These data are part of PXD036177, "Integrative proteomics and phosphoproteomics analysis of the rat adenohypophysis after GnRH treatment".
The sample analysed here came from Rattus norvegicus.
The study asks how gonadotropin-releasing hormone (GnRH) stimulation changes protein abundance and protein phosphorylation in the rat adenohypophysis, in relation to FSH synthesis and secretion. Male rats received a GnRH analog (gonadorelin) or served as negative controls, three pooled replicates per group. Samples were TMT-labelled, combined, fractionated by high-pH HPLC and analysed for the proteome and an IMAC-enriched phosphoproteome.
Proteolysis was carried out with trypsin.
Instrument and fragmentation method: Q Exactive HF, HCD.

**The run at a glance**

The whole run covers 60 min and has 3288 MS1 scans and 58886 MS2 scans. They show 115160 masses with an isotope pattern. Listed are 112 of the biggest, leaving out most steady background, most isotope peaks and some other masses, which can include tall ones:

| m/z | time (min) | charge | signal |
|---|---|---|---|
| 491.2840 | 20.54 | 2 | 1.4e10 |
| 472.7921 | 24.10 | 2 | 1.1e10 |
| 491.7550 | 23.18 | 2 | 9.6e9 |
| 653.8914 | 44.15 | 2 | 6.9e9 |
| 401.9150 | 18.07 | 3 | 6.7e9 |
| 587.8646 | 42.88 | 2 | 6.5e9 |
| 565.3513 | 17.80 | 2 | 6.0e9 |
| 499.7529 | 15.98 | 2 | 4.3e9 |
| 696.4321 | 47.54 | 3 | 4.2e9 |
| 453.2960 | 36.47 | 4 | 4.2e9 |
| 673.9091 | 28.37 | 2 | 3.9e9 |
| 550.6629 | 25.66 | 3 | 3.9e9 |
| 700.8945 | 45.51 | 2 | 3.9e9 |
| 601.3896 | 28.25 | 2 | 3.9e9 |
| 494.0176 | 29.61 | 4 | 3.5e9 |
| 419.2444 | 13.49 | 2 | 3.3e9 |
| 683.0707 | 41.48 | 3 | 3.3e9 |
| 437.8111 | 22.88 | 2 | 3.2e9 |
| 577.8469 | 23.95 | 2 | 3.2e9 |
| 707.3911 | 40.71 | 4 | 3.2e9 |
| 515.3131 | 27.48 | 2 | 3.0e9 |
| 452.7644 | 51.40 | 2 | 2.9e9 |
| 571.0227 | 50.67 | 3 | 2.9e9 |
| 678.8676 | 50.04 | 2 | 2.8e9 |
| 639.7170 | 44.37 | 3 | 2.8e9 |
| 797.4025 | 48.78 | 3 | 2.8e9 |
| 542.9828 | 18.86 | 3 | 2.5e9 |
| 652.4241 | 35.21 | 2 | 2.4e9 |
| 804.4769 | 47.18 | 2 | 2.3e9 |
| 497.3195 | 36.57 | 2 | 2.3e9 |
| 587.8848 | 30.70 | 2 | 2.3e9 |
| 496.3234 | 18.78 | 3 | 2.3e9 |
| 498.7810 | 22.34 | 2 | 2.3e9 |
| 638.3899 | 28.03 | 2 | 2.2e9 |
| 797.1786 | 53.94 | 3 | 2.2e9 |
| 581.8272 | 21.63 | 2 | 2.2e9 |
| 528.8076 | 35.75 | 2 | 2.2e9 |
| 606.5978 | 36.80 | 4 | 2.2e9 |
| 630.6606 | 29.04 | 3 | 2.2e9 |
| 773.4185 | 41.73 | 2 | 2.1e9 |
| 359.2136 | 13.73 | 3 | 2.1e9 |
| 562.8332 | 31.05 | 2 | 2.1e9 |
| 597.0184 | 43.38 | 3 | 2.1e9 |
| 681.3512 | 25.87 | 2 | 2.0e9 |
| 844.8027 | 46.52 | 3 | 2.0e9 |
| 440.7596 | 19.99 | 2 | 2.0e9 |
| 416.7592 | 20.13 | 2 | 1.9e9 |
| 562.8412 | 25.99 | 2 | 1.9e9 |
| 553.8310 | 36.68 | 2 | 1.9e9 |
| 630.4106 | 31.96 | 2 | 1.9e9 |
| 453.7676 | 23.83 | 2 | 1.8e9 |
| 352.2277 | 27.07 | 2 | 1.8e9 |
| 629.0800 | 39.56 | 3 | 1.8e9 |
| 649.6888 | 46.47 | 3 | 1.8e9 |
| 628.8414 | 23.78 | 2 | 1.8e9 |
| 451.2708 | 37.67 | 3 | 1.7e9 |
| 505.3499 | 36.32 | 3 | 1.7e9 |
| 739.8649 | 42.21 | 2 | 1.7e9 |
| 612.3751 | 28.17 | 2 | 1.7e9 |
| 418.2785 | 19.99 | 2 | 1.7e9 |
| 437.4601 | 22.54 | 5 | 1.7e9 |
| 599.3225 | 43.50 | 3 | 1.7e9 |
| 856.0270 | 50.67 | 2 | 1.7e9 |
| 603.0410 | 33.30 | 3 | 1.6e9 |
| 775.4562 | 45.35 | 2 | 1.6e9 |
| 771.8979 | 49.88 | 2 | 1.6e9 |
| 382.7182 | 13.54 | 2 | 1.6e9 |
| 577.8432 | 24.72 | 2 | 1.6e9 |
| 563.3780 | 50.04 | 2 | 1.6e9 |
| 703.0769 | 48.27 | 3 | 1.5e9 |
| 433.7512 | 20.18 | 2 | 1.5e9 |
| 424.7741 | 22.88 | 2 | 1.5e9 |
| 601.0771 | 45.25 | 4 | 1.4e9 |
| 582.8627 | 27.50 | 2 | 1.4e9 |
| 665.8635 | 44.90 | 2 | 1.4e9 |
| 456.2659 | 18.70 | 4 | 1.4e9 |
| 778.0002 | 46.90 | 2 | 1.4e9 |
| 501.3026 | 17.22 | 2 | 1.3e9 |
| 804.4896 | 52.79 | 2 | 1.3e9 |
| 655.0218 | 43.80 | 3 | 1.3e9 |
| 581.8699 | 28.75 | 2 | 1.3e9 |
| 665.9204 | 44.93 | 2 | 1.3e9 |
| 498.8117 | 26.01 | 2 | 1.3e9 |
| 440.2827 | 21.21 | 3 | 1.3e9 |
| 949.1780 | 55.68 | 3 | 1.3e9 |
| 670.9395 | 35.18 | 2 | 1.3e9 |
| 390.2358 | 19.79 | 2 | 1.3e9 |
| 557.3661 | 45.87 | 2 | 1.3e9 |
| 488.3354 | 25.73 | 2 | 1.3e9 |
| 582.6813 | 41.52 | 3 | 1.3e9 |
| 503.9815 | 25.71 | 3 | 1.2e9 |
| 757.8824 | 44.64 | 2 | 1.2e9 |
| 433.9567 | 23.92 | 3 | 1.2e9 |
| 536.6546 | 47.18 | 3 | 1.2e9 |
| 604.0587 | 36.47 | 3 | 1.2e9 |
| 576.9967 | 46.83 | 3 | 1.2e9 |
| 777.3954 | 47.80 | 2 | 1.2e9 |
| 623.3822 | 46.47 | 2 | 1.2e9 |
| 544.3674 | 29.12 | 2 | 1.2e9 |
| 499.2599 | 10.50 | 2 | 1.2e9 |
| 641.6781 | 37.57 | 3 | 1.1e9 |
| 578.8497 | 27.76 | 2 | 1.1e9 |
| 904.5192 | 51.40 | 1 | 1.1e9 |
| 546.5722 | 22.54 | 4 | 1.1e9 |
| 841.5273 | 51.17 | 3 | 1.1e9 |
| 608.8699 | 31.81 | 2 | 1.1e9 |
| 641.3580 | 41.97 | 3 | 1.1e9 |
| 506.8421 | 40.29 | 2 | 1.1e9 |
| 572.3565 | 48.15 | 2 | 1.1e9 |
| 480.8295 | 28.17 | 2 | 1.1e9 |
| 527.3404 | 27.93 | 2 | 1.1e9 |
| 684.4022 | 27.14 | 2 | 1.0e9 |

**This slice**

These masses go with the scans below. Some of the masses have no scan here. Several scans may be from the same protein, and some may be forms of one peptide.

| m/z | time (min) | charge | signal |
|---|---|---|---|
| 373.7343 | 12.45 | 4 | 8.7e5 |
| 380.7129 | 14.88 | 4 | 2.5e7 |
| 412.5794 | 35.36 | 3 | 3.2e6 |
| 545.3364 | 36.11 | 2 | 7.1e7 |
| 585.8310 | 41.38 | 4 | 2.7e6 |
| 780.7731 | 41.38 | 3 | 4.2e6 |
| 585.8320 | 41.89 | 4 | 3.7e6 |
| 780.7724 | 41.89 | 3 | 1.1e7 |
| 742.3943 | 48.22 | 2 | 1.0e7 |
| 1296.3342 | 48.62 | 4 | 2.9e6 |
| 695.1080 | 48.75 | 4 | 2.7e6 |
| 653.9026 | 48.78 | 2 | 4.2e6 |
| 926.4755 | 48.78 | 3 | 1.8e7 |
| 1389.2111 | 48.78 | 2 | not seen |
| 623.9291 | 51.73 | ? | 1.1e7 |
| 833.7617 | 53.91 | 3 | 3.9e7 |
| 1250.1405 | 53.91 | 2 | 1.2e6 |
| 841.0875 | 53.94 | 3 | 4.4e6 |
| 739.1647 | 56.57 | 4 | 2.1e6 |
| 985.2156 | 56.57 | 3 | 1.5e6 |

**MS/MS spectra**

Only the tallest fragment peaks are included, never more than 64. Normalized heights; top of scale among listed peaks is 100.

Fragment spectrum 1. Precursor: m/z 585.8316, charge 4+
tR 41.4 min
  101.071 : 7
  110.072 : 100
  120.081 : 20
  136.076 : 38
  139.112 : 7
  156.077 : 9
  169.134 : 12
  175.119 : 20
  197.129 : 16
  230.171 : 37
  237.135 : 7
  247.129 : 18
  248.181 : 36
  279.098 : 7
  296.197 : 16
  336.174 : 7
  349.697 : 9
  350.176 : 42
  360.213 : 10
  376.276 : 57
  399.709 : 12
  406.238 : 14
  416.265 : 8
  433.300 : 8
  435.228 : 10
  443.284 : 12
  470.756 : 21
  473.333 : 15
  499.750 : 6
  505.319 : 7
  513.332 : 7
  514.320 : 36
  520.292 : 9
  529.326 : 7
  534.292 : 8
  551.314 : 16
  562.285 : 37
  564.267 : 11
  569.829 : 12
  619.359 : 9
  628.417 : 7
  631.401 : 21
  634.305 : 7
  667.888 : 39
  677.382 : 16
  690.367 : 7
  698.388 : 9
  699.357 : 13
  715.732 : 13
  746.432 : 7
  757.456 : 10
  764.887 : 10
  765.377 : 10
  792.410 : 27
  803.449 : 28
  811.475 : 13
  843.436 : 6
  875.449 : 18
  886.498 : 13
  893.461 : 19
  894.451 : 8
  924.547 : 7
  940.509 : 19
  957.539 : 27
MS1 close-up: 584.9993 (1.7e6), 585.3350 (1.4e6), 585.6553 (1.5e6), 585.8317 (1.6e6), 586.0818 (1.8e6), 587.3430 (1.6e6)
Shortlist:
1. (tmt)-NVAYDTLPVVVHGN(deam)GPTK(tmt), very high
Assigned peaks: 376.276 [y1 +K(tmt)] | 631.401 [y4 +GPT] | 746.432 [y5 +N(deam)] | 803.449 [y6 +G] | 940.509 [y7 +H] | 470.756 [y7^2] | 520.292 [y8^2 +V] | 569.829 [y9^2 +V] | 619.359 [y10^2 +V] | 667.888 [y11^2 +P] | 443.284 [b2 +(tmt)-NV] | 514.320 [b3 +A] | 677.382 [b4 +Y] | 792.410 [b5 +D] | 893.461 [b6 +T] | 875.449 [b6-H2O] | 169.134 [int. PV-CO] | 197.129 [int. PV] | 237.135 [int. VH] | 279.098 [int. YD] | 296.197 [int. PVV] | 110.072 [imm H] | 136.076 [imm Y] | 230.171 [tag ion]

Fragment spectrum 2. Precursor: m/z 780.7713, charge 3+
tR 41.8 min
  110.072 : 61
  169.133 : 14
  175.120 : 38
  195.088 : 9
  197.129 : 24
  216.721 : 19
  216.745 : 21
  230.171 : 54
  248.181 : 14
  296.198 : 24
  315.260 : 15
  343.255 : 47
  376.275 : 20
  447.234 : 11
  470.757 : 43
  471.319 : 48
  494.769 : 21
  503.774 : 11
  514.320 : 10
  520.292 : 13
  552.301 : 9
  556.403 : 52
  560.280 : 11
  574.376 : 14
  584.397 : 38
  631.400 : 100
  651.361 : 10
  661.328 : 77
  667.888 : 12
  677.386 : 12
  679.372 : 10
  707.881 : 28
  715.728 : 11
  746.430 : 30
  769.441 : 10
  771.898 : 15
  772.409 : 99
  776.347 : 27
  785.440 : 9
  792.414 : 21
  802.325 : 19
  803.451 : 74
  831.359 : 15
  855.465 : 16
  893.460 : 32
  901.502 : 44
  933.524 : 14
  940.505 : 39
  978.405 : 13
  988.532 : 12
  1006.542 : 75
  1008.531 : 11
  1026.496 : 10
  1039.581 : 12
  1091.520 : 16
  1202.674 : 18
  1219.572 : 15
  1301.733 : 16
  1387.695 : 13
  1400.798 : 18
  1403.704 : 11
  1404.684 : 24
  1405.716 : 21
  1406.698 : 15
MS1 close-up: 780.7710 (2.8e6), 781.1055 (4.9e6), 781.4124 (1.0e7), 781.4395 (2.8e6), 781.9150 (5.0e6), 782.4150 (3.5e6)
The same neutral mass as scan 1, in a different charge state and at about the same time. Shared peaks include that scan's y1, y4, y5, y6, y7, y7^2, y8^2 and y11^2.
Shortlist:
1. (tmt)-NVAYDTLPVVVHGN(deam)GPTK(tmt), very high
Assigned peaks: 376.275 [y1 +K(tmt)] | 574.376 [y3 +PT] | 631.400 [y4 +G] | 746.430 [y5 +N(deam)] | 803.451 [y6 +G] | 940.505 [y7 +H] | 470.757 [y7^2] | 1039.581 [y8 +V] | 520.292 [y8^2] | 667.888 [y11^2 +PVV] | 514.320 [b3 +(tmt)-NVA] | 677.386 [b4 +Y] | 792.414 [b5 +D] | 893.460 [b6 +T] | 1006.542 [b7 +L] | 1202.674 [b9 +PV] | 1301.733 [b10 +V] | 1400.798 [b11 +V] | 769.441 [b12^2 +H] | 855.465 [b14^2 +GN(deam)] | 785.440 [y6-H2O] | 988.532 [b7-H2O] | 169.133 [int. PV-CO] | 195.088 [int. HG] | 197.129 [int. PV] | 296.198 [int. PVV] | 110.072 [imm H] | 230.171 [tag ion]

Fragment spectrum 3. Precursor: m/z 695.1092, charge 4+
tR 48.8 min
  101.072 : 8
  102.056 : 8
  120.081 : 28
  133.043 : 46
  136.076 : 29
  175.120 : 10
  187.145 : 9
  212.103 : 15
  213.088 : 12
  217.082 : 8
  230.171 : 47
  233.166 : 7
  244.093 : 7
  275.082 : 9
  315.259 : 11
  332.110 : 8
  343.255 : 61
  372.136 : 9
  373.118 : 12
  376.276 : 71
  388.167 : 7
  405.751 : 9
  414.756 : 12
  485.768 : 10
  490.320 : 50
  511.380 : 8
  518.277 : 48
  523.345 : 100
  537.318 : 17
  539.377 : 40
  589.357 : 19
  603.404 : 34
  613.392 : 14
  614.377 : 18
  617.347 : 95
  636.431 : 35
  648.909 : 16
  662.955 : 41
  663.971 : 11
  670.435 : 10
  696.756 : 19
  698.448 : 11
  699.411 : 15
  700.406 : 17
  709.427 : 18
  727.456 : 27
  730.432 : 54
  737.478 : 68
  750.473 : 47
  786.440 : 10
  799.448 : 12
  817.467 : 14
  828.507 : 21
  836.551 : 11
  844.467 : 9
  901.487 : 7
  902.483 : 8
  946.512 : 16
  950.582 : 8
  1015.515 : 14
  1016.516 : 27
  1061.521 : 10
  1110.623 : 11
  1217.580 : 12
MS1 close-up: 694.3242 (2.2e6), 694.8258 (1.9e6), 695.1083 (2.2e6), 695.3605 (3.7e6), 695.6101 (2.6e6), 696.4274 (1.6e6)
Shortlist:
1. (tmt)-SSNVLSEDQDSYLC(cam)NVTLFK(tmt), very high
Assigned peaks: 376.276 [y1 +K(tmt)] | 523.345 [y2 +F] | 636.431 [y3 +L] | 737.478 [y4 +T] | 836.551 [y5 +V] | 950.582 [y6 +N] | 1110.623 [y7 +C(cam)] | 518.277 [b3 +(tmt)-SSN] | 617.347 [b4 +V] | 730.432 [b5 +L] | 817.467 [b6 +S] | 946.512 [b7 +E] | 1061.521 [b8 +D] | 799.448 [b6-H2O] | 217.082 [int. SE] | 244.093 [int. DQ] | 275.082 [int. C(cam)N] | 332.110 [int. SED] | 388.167 [int. LC(cam)N] | 101.072 [imm Q] | 102.056 [imm E] | 120.081 [imm F] | 133.043 [imm C(cam)] | 136.076 [imm Y] | 230.171 [tag ion]
Probably mixed in: (tmt)-VDGLLTC(cam)C(cam)SVFINK(tmt), charge 3, m/z 695.38; its peaks: 490.320 [y2] | 603.404 [y3] | 614.377 [b4] | 727.456 [b5] | 750.473 [y4] | 828.507 [b6]

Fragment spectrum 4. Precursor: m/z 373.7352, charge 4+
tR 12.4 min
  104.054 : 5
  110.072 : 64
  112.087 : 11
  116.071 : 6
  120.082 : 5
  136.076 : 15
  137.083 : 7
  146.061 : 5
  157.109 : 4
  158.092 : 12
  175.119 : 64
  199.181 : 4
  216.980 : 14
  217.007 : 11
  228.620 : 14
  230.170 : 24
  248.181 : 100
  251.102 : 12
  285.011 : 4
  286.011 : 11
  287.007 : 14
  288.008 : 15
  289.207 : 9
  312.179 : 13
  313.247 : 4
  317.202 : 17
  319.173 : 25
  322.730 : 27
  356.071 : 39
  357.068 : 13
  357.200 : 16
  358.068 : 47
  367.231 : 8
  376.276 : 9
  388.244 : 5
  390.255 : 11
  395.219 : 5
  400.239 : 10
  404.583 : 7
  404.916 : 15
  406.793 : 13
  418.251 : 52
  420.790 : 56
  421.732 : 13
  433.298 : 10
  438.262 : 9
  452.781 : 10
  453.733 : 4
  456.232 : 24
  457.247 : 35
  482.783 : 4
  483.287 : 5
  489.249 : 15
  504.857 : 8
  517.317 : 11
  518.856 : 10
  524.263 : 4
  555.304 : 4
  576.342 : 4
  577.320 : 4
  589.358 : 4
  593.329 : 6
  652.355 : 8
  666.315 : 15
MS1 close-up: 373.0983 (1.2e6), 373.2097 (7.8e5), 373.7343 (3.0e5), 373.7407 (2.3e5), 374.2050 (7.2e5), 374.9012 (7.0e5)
Shortlist:
1. (tmt)-GK(tmt)PVPVHGSR, very high
Assigned peaks: 175.119 [y1 +R] | 319.173 [y3 +GS] | 456.232 [y4 +H] | 228.620 [y4^2] | 555.304 [y5 +V] | 652.355 [y6 +P] | 322.730 [b2^2 +(tmt)-GK(tmt)] | 420.790 [b4^2 +PV] | 518.856 [b6^2 +PV] | 157.109 [y1-H2O] | 158.092 [y1-NH3] | 110.072 [imm H] | 112.087 [imm R-NH3] | 230.170 [tag ion]

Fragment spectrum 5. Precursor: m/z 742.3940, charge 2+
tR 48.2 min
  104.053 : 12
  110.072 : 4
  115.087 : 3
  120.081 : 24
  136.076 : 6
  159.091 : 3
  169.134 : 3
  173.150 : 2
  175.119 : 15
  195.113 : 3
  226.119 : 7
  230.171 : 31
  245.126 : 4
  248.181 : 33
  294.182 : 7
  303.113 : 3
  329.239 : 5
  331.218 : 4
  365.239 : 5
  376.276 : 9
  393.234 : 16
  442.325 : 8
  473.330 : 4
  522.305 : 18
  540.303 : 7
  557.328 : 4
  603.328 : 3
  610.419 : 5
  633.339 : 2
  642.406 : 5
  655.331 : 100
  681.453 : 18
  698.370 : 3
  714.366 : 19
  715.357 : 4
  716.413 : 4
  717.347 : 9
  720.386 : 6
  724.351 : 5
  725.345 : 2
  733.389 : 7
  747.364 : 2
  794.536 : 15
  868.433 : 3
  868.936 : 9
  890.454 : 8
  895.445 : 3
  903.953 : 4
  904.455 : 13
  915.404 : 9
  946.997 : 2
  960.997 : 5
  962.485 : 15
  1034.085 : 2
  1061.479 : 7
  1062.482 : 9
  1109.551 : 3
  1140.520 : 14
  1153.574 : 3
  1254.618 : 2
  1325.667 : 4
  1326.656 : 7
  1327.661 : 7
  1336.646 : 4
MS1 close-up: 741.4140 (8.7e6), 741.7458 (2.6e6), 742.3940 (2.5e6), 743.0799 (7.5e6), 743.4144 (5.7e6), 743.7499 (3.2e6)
Shortlist:
1. (tmt)-TGTNLMDFLSR, very high
Assigned peaks: 175.119 [y1 +R] | 522.305 [y4 +FLS] | 1153.574 [y10] | 331.218 [b1 +(tmt)-T] | 603.328 [b4 +GTN] | 716.413 [b5 +L] | 962.485 [b7 +MD] | 1109.551 [b8 +F] | 245.126 [y2-NH3] | 733.389 [parent-H2O^2] | 104.053 [imm M] | 120.081 [imm F] | 230.171 [tag ion]

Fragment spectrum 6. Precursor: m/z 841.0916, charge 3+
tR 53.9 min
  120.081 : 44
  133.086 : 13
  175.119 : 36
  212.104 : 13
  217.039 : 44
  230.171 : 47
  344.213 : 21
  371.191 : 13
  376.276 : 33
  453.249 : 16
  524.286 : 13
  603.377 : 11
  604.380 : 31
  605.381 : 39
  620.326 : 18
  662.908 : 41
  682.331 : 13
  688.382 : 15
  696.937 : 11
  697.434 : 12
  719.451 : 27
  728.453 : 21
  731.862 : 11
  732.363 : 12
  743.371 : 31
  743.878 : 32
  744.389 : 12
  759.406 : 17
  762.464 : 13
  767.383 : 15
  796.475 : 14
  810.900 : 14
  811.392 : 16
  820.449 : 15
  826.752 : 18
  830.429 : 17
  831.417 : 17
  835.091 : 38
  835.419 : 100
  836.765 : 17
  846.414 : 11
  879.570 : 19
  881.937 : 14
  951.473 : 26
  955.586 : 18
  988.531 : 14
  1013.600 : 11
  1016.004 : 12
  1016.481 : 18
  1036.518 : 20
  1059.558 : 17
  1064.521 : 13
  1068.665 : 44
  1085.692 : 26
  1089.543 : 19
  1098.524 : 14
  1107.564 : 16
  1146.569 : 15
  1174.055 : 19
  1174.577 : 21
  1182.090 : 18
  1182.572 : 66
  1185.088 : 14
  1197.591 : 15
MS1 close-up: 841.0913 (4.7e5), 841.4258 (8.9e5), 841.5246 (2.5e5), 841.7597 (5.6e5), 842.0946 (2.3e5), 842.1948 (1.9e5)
Shortlist: unassigned

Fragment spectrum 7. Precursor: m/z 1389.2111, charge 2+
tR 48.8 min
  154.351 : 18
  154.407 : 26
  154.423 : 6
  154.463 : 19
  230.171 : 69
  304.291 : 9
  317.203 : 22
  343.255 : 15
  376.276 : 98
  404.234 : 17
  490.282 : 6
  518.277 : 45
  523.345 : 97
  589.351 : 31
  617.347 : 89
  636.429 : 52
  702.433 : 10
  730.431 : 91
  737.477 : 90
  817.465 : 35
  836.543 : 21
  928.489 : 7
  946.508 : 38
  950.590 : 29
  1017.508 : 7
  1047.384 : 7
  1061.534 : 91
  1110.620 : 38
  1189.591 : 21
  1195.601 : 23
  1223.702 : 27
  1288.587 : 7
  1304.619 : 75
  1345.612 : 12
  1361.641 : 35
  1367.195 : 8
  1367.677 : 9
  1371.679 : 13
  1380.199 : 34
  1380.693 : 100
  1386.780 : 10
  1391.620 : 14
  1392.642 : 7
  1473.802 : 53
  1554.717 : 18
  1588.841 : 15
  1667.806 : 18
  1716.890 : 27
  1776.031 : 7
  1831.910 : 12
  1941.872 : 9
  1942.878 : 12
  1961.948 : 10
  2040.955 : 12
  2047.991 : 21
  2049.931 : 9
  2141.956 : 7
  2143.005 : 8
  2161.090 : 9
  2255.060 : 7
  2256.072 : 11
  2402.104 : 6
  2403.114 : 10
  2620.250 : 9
Same neutral mass as scan 3, at another charge and at about the same time. The peaks in common include scan 3's b8, y1, y2, y3, y4, y5, y6 and y7.
Shortlist:
1. (tmt)-SSNVLSEDQDSYLC(cam)NVTLFK(tmt), very high
Assigned peaks: 376.276 [y1 +K(tmt)] | 523.345 [y2 +F] | 636.429 [y3 +L] | 737.477 [y4 +T] | 836.543 [y5 +V] | 950.590 [y6 +N] | 1110.620 [y7 +C(cam)] | 1223.702 [y8 +L] | 1386.780 [y9 +Y] | 1473.802 [y10 +S] | 1588.841 [y11 +D] | 1716.890 [y12 +Q] | 1831.910 [y13 +D] | 2047.991 [y15 +SE] | 2161.090 [y16 +L] | 317.203 [b1 +(tmt)-S] | 404.234 [b2 +S] | 518.277 [b3 +N] | 617.347 [b4 +V] | 730.431 [b5 +L] | 817.465 [b6 +S] | 946.508 [b7 +E] | 1061.534 [b8 +D] | 1189.591 [b9 +Q] | 1304.619 [b10 +D] | 1554.717 [b12 +SY] | 1667.806 [b13 +L] | 1941.872 [b15 +C(cam)N] | 2040.955 [b16 +V] | 2255.060 [b18 +TL] | 928.489 [b7-H2O] | 490.282 [a3] | 589.351 [a4] | 702.433 [a5] | 1380.199 [parent-H2O^2] | 1380.693 [parent-NH3^2] | 230.171 [tag ion] | 1942.878 [b15 M+1] | 2256.072 [b18 M+1]

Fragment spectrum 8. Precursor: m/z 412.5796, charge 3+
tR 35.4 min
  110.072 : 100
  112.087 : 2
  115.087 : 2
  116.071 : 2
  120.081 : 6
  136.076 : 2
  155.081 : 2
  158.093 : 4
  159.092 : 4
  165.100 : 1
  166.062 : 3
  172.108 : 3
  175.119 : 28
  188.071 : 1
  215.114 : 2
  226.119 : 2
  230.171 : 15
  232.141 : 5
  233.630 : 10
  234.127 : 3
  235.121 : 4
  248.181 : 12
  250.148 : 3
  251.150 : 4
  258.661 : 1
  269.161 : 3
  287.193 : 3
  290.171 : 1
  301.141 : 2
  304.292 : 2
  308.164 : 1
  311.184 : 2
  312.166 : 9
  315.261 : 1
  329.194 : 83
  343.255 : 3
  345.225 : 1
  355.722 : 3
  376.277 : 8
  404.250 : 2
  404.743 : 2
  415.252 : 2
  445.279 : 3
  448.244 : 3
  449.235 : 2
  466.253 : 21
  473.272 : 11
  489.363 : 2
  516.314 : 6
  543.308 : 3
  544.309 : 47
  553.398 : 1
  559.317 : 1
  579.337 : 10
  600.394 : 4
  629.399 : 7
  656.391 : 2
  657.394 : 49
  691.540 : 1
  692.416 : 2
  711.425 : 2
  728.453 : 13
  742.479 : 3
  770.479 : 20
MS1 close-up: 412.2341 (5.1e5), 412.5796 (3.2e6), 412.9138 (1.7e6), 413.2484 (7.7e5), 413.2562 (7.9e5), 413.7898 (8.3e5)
Shortlist:
1. (tmt)-GWALLHPGR, very high
Assigned peaks: 175.119 [y1 +R] | 232.141 [y2 +G] | 329.194 [y3 +P] | 165.100 [y3^2] | 466.253 [y4 +H] | 233.630 [y4^2] | 579.337 [y5 +L] | 290.171 [y5^2] | 692.416 [y6 +L] | 287.193 [b1 +(tmt)-G] | 473.272 [b2 +W] | 544.309 [b3 +A] | 657.394 [b4 +L] | 770.479 [b5 +L] | 158.093 [y1-NH3] | 215.114 [y2-NH3] | 311.184 [y3-H2O] | 312.166 [y3-NH3] | 448.244 [y4-H2O] | 445.279 [a2] | 516.314 [a3] | 629.399 [a4] | 742.479 [a5] | 155.081 [int. PG] | 235.121 [int. HP] | 251.150 [int. LH] | 110.072 [imm H] | 112.087 [imm R-NH3] | 159.092 [imm W] | 230.171 [tag ion]

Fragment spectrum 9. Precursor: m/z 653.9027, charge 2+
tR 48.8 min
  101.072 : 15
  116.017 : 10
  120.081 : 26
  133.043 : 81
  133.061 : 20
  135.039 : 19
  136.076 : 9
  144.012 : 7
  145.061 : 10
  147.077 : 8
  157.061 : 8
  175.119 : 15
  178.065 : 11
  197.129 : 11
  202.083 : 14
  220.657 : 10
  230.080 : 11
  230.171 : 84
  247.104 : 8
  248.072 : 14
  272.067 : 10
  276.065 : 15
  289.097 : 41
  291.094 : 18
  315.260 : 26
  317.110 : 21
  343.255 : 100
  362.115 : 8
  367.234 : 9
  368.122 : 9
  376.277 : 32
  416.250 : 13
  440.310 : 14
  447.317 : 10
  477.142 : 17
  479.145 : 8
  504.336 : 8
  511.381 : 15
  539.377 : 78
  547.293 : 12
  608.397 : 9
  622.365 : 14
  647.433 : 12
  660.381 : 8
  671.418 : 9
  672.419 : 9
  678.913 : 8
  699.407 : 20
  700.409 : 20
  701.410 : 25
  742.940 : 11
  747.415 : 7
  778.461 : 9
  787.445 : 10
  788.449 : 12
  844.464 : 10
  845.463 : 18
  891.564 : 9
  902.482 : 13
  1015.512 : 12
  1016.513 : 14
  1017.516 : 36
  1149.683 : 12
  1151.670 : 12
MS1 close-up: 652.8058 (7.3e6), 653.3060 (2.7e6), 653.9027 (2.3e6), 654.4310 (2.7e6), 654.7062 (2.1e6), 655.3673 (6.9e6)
Shortlist:
1. (tmt)-WMLSLAK(tmt), high
Assigned peaks: 376.277 [y1 +K(tmt)] | 447.317 [y2 +A] | 647.433 [y4 +SL] | 891.564 [y6 +ML] | 416.250 [b1 +(tmt)-W] | 547.293 [b2 +M] | 660.381 [b3 +L] | 747.415 [b4 +S] | 230.171 [tag ion]

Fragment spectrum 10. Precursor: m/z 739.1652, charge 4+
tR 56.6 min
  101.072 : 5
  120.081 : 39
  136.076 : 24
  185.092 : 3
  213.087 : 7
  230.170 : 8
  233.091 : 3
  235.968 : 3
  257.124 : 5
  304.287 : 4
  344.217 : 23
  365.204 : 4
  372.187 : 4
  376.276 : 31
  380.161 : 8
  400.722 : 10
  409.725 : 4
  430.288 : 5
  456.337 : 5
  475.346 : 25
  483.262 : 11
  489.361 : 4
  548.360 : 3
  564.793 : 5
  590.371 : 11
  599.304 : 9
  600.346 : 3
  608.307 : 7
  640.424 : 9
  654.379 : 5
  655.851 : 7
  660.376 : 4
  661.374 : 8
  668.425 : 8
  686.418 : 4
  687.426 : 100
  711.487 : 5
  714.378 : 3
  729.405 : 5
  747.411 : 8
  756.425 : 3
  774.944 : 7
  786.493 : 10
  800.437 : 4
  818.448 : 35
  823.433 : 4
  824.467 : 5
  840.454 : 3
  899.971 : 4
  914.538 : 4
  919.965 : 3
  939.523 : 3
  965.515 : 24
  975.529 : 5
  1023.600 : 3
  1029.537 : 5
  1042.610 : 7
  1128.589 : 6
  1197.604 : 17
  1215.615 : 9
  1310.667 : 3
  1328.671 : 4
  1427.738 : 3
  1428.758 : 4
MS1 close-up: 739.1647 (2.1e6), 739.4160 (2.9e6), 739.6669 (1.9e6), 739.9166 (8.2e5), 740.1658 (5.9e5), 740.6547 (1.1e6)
Shortlist:
1. (tmt)-TSLESAFYSIVGLNSLGAQVPDVK(tmt), very high
Assigned peaks: 376.276 [y1 +K(tmt)] | 475.346 [y2 +V] | 590.371 [y3 +D] | 687.426 [y4 +P] | 344.217 [y4^2] | 786.493 [y5 +V] | 1042.610 [y8 +GAQ] | 660.376 [b4] | 747.411 [b5 +S] | 818.448 [b6 +A] | 965.515 [b7 +F] | 1128.589 [b8 +Y] | 1215.615 [b9 +S] | 729.405 [b5-H2O] | 800.437 [b6-H2O] | 1197.604 [b9-H2O] | 185.092 [int. PD-CO] | 213.087 [int. PD] | 257.124 [int. GAQ] | 372.187 [int. GLNS] | 101.072 [imm Q] | 120.081 [imm F] | 136.076 [imm Y] | 230.170 [tag ion]

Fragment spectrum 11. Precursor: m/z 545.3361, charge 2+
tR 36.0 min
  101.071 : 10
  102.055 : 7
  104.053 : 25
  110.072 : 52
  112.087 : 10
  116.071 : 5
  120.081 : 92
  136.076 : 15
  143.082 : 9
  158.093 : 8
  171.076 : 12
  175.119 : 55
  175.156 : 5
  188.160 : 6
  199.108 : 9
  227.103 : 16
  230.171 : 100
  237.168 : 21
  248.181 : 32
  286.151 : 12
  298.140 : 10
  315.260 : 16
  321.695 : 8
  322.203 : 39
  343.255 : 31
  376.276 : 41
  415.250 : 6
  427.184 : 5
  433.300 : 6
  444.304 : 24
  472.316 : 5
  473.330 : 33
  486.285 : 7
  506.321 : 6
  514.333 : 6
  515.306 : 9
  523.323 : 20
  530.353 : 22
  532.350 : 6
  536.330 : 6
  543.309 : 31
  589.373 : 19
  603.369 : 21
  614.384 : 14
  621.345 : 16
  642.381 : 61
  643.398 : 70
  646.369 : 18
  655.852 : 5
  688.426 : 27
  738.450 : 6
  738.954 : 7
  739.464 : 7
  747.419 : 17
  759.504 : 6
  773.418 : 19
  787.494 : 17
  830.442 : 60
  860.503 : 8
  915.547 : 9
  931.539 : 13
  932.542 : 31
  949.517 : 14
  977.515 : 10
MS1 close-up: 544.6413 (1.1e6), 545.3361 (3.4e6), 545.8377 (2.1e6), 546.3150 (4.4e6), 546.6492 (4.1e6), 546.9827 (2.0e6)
Shortlist:
1. (tmt)-LTPFVQR, low
Assigned peaks: 175.119 [y1 +R] | 646.369 [y5] | 747.419 [y6 +T] | 343.255 [b1 +(tmt)-L] | 444.304 [b2 +T] | 688.426 [b4 +PF] | 787.494 [b5 +V] | 915.547 [b6 +Q] | 158.093 [y1-NH3] | 286.151 [y2-NH3] | 315.260 [a1] | 536.330 [parent-H2O^2] | 101.071 [imm Q] | 112.087 [imm R-NH3] | 120.081 [imm F] | 230.171 [tag ion]

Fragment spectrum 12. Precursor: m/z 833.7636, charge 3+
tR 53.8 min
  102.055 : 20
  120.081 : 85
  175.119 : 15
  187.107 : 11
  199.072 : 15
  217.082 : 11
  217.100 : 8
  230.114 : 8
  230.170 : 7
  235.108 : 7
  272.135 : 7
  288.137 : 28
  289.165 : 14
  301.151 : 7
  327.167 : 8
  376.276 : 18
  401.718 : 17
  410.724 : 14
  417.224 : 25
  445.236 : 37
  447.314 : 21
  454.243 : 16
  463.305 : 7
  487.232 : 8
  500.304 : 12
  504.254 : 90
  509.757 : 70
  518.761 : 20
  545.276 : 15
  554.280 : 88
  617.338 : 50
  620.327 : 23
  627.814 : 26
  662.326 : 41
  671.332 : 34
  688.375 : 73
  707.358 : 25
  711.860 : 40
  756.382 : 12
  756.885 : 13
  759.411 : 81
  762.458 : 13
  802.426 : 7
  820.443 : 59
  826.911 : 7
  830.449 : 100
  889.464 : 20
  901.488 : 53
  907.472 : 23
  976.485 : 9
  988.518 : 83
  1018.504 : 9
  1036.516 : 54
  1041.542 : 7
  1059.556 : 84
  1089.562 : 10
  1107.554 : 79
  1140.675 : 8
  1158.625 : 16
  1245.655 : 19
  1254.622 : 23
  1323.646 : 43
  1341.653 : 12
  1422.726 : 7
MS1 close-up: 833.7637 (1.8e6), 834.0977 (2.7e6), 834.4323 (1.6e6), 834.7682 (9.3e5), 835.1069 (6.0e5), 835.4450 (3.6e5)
Shortlist:
1. (tmt)-NFESLSEAFSVASAAAALSQNR, very high
Assigned peaks: 175.119 [y1 +R] | 289.165 [y2 +N] | 417.224 [y3 +Q] | 504.254 [y4 +S] | 617.338 [y5 +L] | 688.375 [y6 +A] | 759.411 [y7 +A] | 830.449 [y8 +A] | 901.488 [y9 +A] | 988.518 [y10 +S] | 1059.556 [y11 +A] | 1158.625 [y12 +V] | 1245.655 [y13 +S] | 620.327 [b3 +(tmt)-NFE] | 707.358 [b4 +S] | 820.443 [b5 +L] | 907.472 [b6 +S] | 1036.516 [b7 +E] | 1107.554 [b8 +A] | 1254.622 [b9 +F] | 1341.653 [b10 +S] | 272.135 [y2-NH3] | 487.232 [y4-NH3] | 1041.542 [y11-H2O] | 802.426 [b5-H2O] | 889.464 [b6-H2O] | 1018.504 [b7-H2O] | 1323.646 [b10-H2O] | 1422.726 [b11-H2O] | 187.107 [int. SV] | 199.072 [int. ES-H2O] | 217.082 [int. ES] | 217.100 [int. FS-H2O] | 230.114 [int. ASA] | 235.108 [int. FS] | 301.151 [int. ASAA] | 102.055 [imm E] | 120.081 [imm F] | 230.170 [tag ion]

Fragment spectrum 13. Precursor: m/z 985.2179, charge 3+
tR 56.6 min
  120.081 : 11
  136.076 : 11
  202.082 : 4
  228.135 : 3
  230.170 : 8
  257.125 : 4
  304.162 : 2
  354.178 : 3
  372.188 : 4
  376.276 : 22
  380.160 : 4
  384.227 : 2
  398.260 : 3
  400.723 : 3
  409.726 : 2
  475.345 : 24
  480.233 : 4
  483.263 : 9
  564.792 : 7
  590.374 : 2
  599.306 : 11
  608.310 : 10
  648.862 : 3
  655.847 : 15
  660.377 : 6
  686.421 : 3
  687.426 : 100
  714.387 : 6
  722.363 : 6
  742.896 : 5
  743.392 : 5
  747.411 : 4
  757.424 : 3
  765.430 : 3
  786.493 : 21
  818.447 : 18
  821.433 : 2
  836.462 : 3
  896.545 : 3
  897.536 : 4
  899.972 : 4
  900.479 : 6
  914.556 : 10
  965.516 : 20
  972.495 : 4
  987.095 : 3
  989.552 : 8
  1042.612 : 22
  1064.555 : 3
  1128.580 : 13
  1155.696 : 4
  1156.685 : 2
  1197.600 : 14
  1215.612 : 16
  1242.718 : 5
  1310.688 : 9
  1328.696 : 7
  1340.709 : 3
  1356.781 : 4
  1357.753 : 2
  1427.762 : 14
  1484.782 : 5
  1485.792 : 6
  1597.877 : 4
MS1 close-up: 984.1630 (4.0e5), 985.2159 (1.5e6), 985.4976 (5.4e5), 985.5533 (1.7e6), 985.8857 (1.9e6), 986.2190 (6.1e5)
Same neutral mass as scan 10, at another charge and at about the same time. Shared peaks include that scan's b8, b9, y1, y2, y3, y4, y5 and y8.
Shortlist:
1. (tmt)-TSLESAFYSIVGLNSLGAQVPDVK(tmt), very high
Assigned peaks: 376.276 [y1 +K(tmt)] | 475.345 [y2 +V] | 590.374 [y3 +D] | 687.426 [y4 +P] | 786.493 [y5 +V] | 914.556 [y6 +Q] | 1042.612 [y8 +GA] | 1155.696 [y9 +L] | 1242.718 [y10 +S] | 1356.781 [y11 +N] | 660.377 [b4] | 747.411 [b5 +S] | 818.447 [b6 +A] | 965.516 [b7 +F] | 1128.580 [b8 +Y] | 1215.612 [b9 +S] | 1328.696 [b10 +I] | 1427.762 [b11 +V] | 1484.782 [b12 +G] | 1597.877 [b13 +L] | 896.545 [y6-H2O] | 1197.600 [b9-H2O] | 1310.688 [b10-H2O] | 202.082 [int. NS] | 228.135 [int. LN] | 257.125 [int. GAQ] | 372.188 [int. GLNS] | 384.227 [int. VGLN] | 120.081 [imm F] | 136.076 [imm Y] | 230.170 [tag ion] | 1485.792 [b12 M+1]

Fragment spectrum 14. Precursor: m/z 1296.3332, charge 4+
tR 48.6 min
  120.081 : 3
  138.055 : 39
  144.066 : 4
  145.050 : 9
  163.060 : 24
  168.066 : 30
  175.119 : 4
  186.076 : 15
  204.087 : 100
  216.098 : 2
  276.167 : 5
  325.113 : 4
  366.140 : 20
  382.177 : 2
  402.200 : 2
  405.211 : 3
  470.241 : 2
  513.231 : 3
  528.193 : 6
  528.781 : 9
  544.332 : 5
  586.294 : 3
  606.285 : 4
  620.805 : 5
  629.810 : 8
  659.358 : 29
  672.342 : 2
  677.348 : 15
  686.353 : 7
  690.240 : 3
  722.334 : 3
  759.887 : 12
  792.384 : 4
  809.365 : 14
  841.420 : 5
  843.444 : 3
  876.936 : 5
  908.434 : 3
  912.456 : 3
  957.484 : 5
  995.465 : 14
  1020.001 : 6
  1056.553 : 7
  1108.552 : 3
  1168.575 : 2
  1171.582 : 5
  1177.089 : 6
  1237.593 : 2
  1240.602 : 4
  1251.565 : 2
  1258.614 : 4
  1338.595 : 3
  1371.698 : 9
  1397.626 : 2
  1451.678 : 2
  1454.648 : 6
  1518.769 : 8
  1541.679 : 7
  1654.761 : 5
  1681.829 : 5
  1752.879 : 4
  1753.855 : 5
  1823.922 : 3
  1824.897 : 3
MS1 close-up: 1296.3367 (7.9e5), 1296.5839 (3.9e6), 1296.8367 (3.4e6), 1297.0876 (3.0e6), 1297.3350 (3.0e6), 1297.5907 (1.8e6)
Shortlist: unassigned

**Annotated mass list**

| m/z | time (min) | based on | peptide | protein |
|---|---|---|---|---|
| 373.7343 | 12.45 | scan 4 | (tmt)-GK(tmt)PVPVHGSR | Cnp |
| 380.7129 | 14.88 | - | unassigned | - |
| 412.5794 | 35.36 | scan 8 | (tmt)-GWALLHPGR | Plod3 |
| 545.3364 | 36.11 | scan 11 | (tmt)-LTPFVQR (uncertain) | Apoa2, if the peptide is right |
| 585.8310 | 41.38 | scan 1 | (tmt)-NVAYDTLPVVVHGN(deam)GPTK(tmt) | Plod3 |
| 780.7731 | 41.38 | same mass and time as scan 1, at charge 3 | (tmt)-NVAYDTLPVVVHGN(deam)GPTK(tmt) | Plod3 |
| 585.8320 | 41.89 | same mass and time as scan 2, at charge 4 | (tmt)-NVAYDTLPVVVHGN(deam)GPTK(tmt) | Plod3 |
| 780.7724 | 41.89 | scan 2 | (tmt)-NVAYDTLPVVVHGN(deam)GPTK(tmt) | Plod3 |
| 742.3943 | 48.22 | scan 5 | (tmt)-TGTNLMDFLSR | Apoa2 |
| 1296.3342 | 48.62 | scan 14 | unassigned | - |
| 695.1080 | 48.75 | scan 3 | (tmt)-SSNVLSEDQDSYLC(cam)NVTLFK(tmt) | Atp6v1c1 |
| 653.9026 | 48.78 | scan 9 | (tmt)-WMLSLAK(tmt) | Cnp |
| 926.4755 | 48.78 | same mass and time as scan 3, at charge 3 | (tmt)-SSNVLSEDQDSYLC(cam)NVTLFK(tmt) | Atp6v1c1 |
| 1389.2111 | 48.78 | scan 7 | (tmt)-SSNVLSEDQDSYLC(cam)NVTLFK(tmt) | Atp6v1c1 |
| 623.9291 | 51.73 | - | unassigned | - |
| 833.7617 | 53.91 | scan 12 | (tmt)-NFESLSEAFSVASAAAALSQNR | Rpn2 |
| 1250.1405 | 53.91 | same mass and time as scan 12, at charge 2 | (tmt)-NFESLSEAFSVASAAAALSQNR | Rpn2 |
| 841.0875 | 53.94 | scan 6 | unassigned | - |
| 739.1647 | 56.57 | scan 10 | (tmt)-TSLESAFYSIVGLNSLGAQVPDVK(tmt) | Rpn2 |
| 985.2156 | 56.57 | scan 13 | (tmt)-TSLESAFYSIVGLNSLGAQVPDVK(tmt) | Rpn2 |

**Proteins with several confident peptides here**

- Scans 1, 2 and 8: 2 peptides of Multifunctional procollagen lysine hydroxylase and glycosyltransferase LH3 (Plod3, Q5U367). These scans cover residues 245-262 and 709-717 of its 741 residues.
- Scans 4 and 9: 2 peptides of 2',3'-cyclic-nucleotide 3'-phosphodiesterase (Cnp, P13233). These scans cover residues 379-385 and 400-409 of its 420 residues.
- Scans 10, 12 and 13: 2 peptides of Dolichyl-diphosphooligosaccharide--protein glycosyltransferase subunit 2 (Rpn2, P25235). These scans cover residues 46-69 and 245-266 of its 631 residues.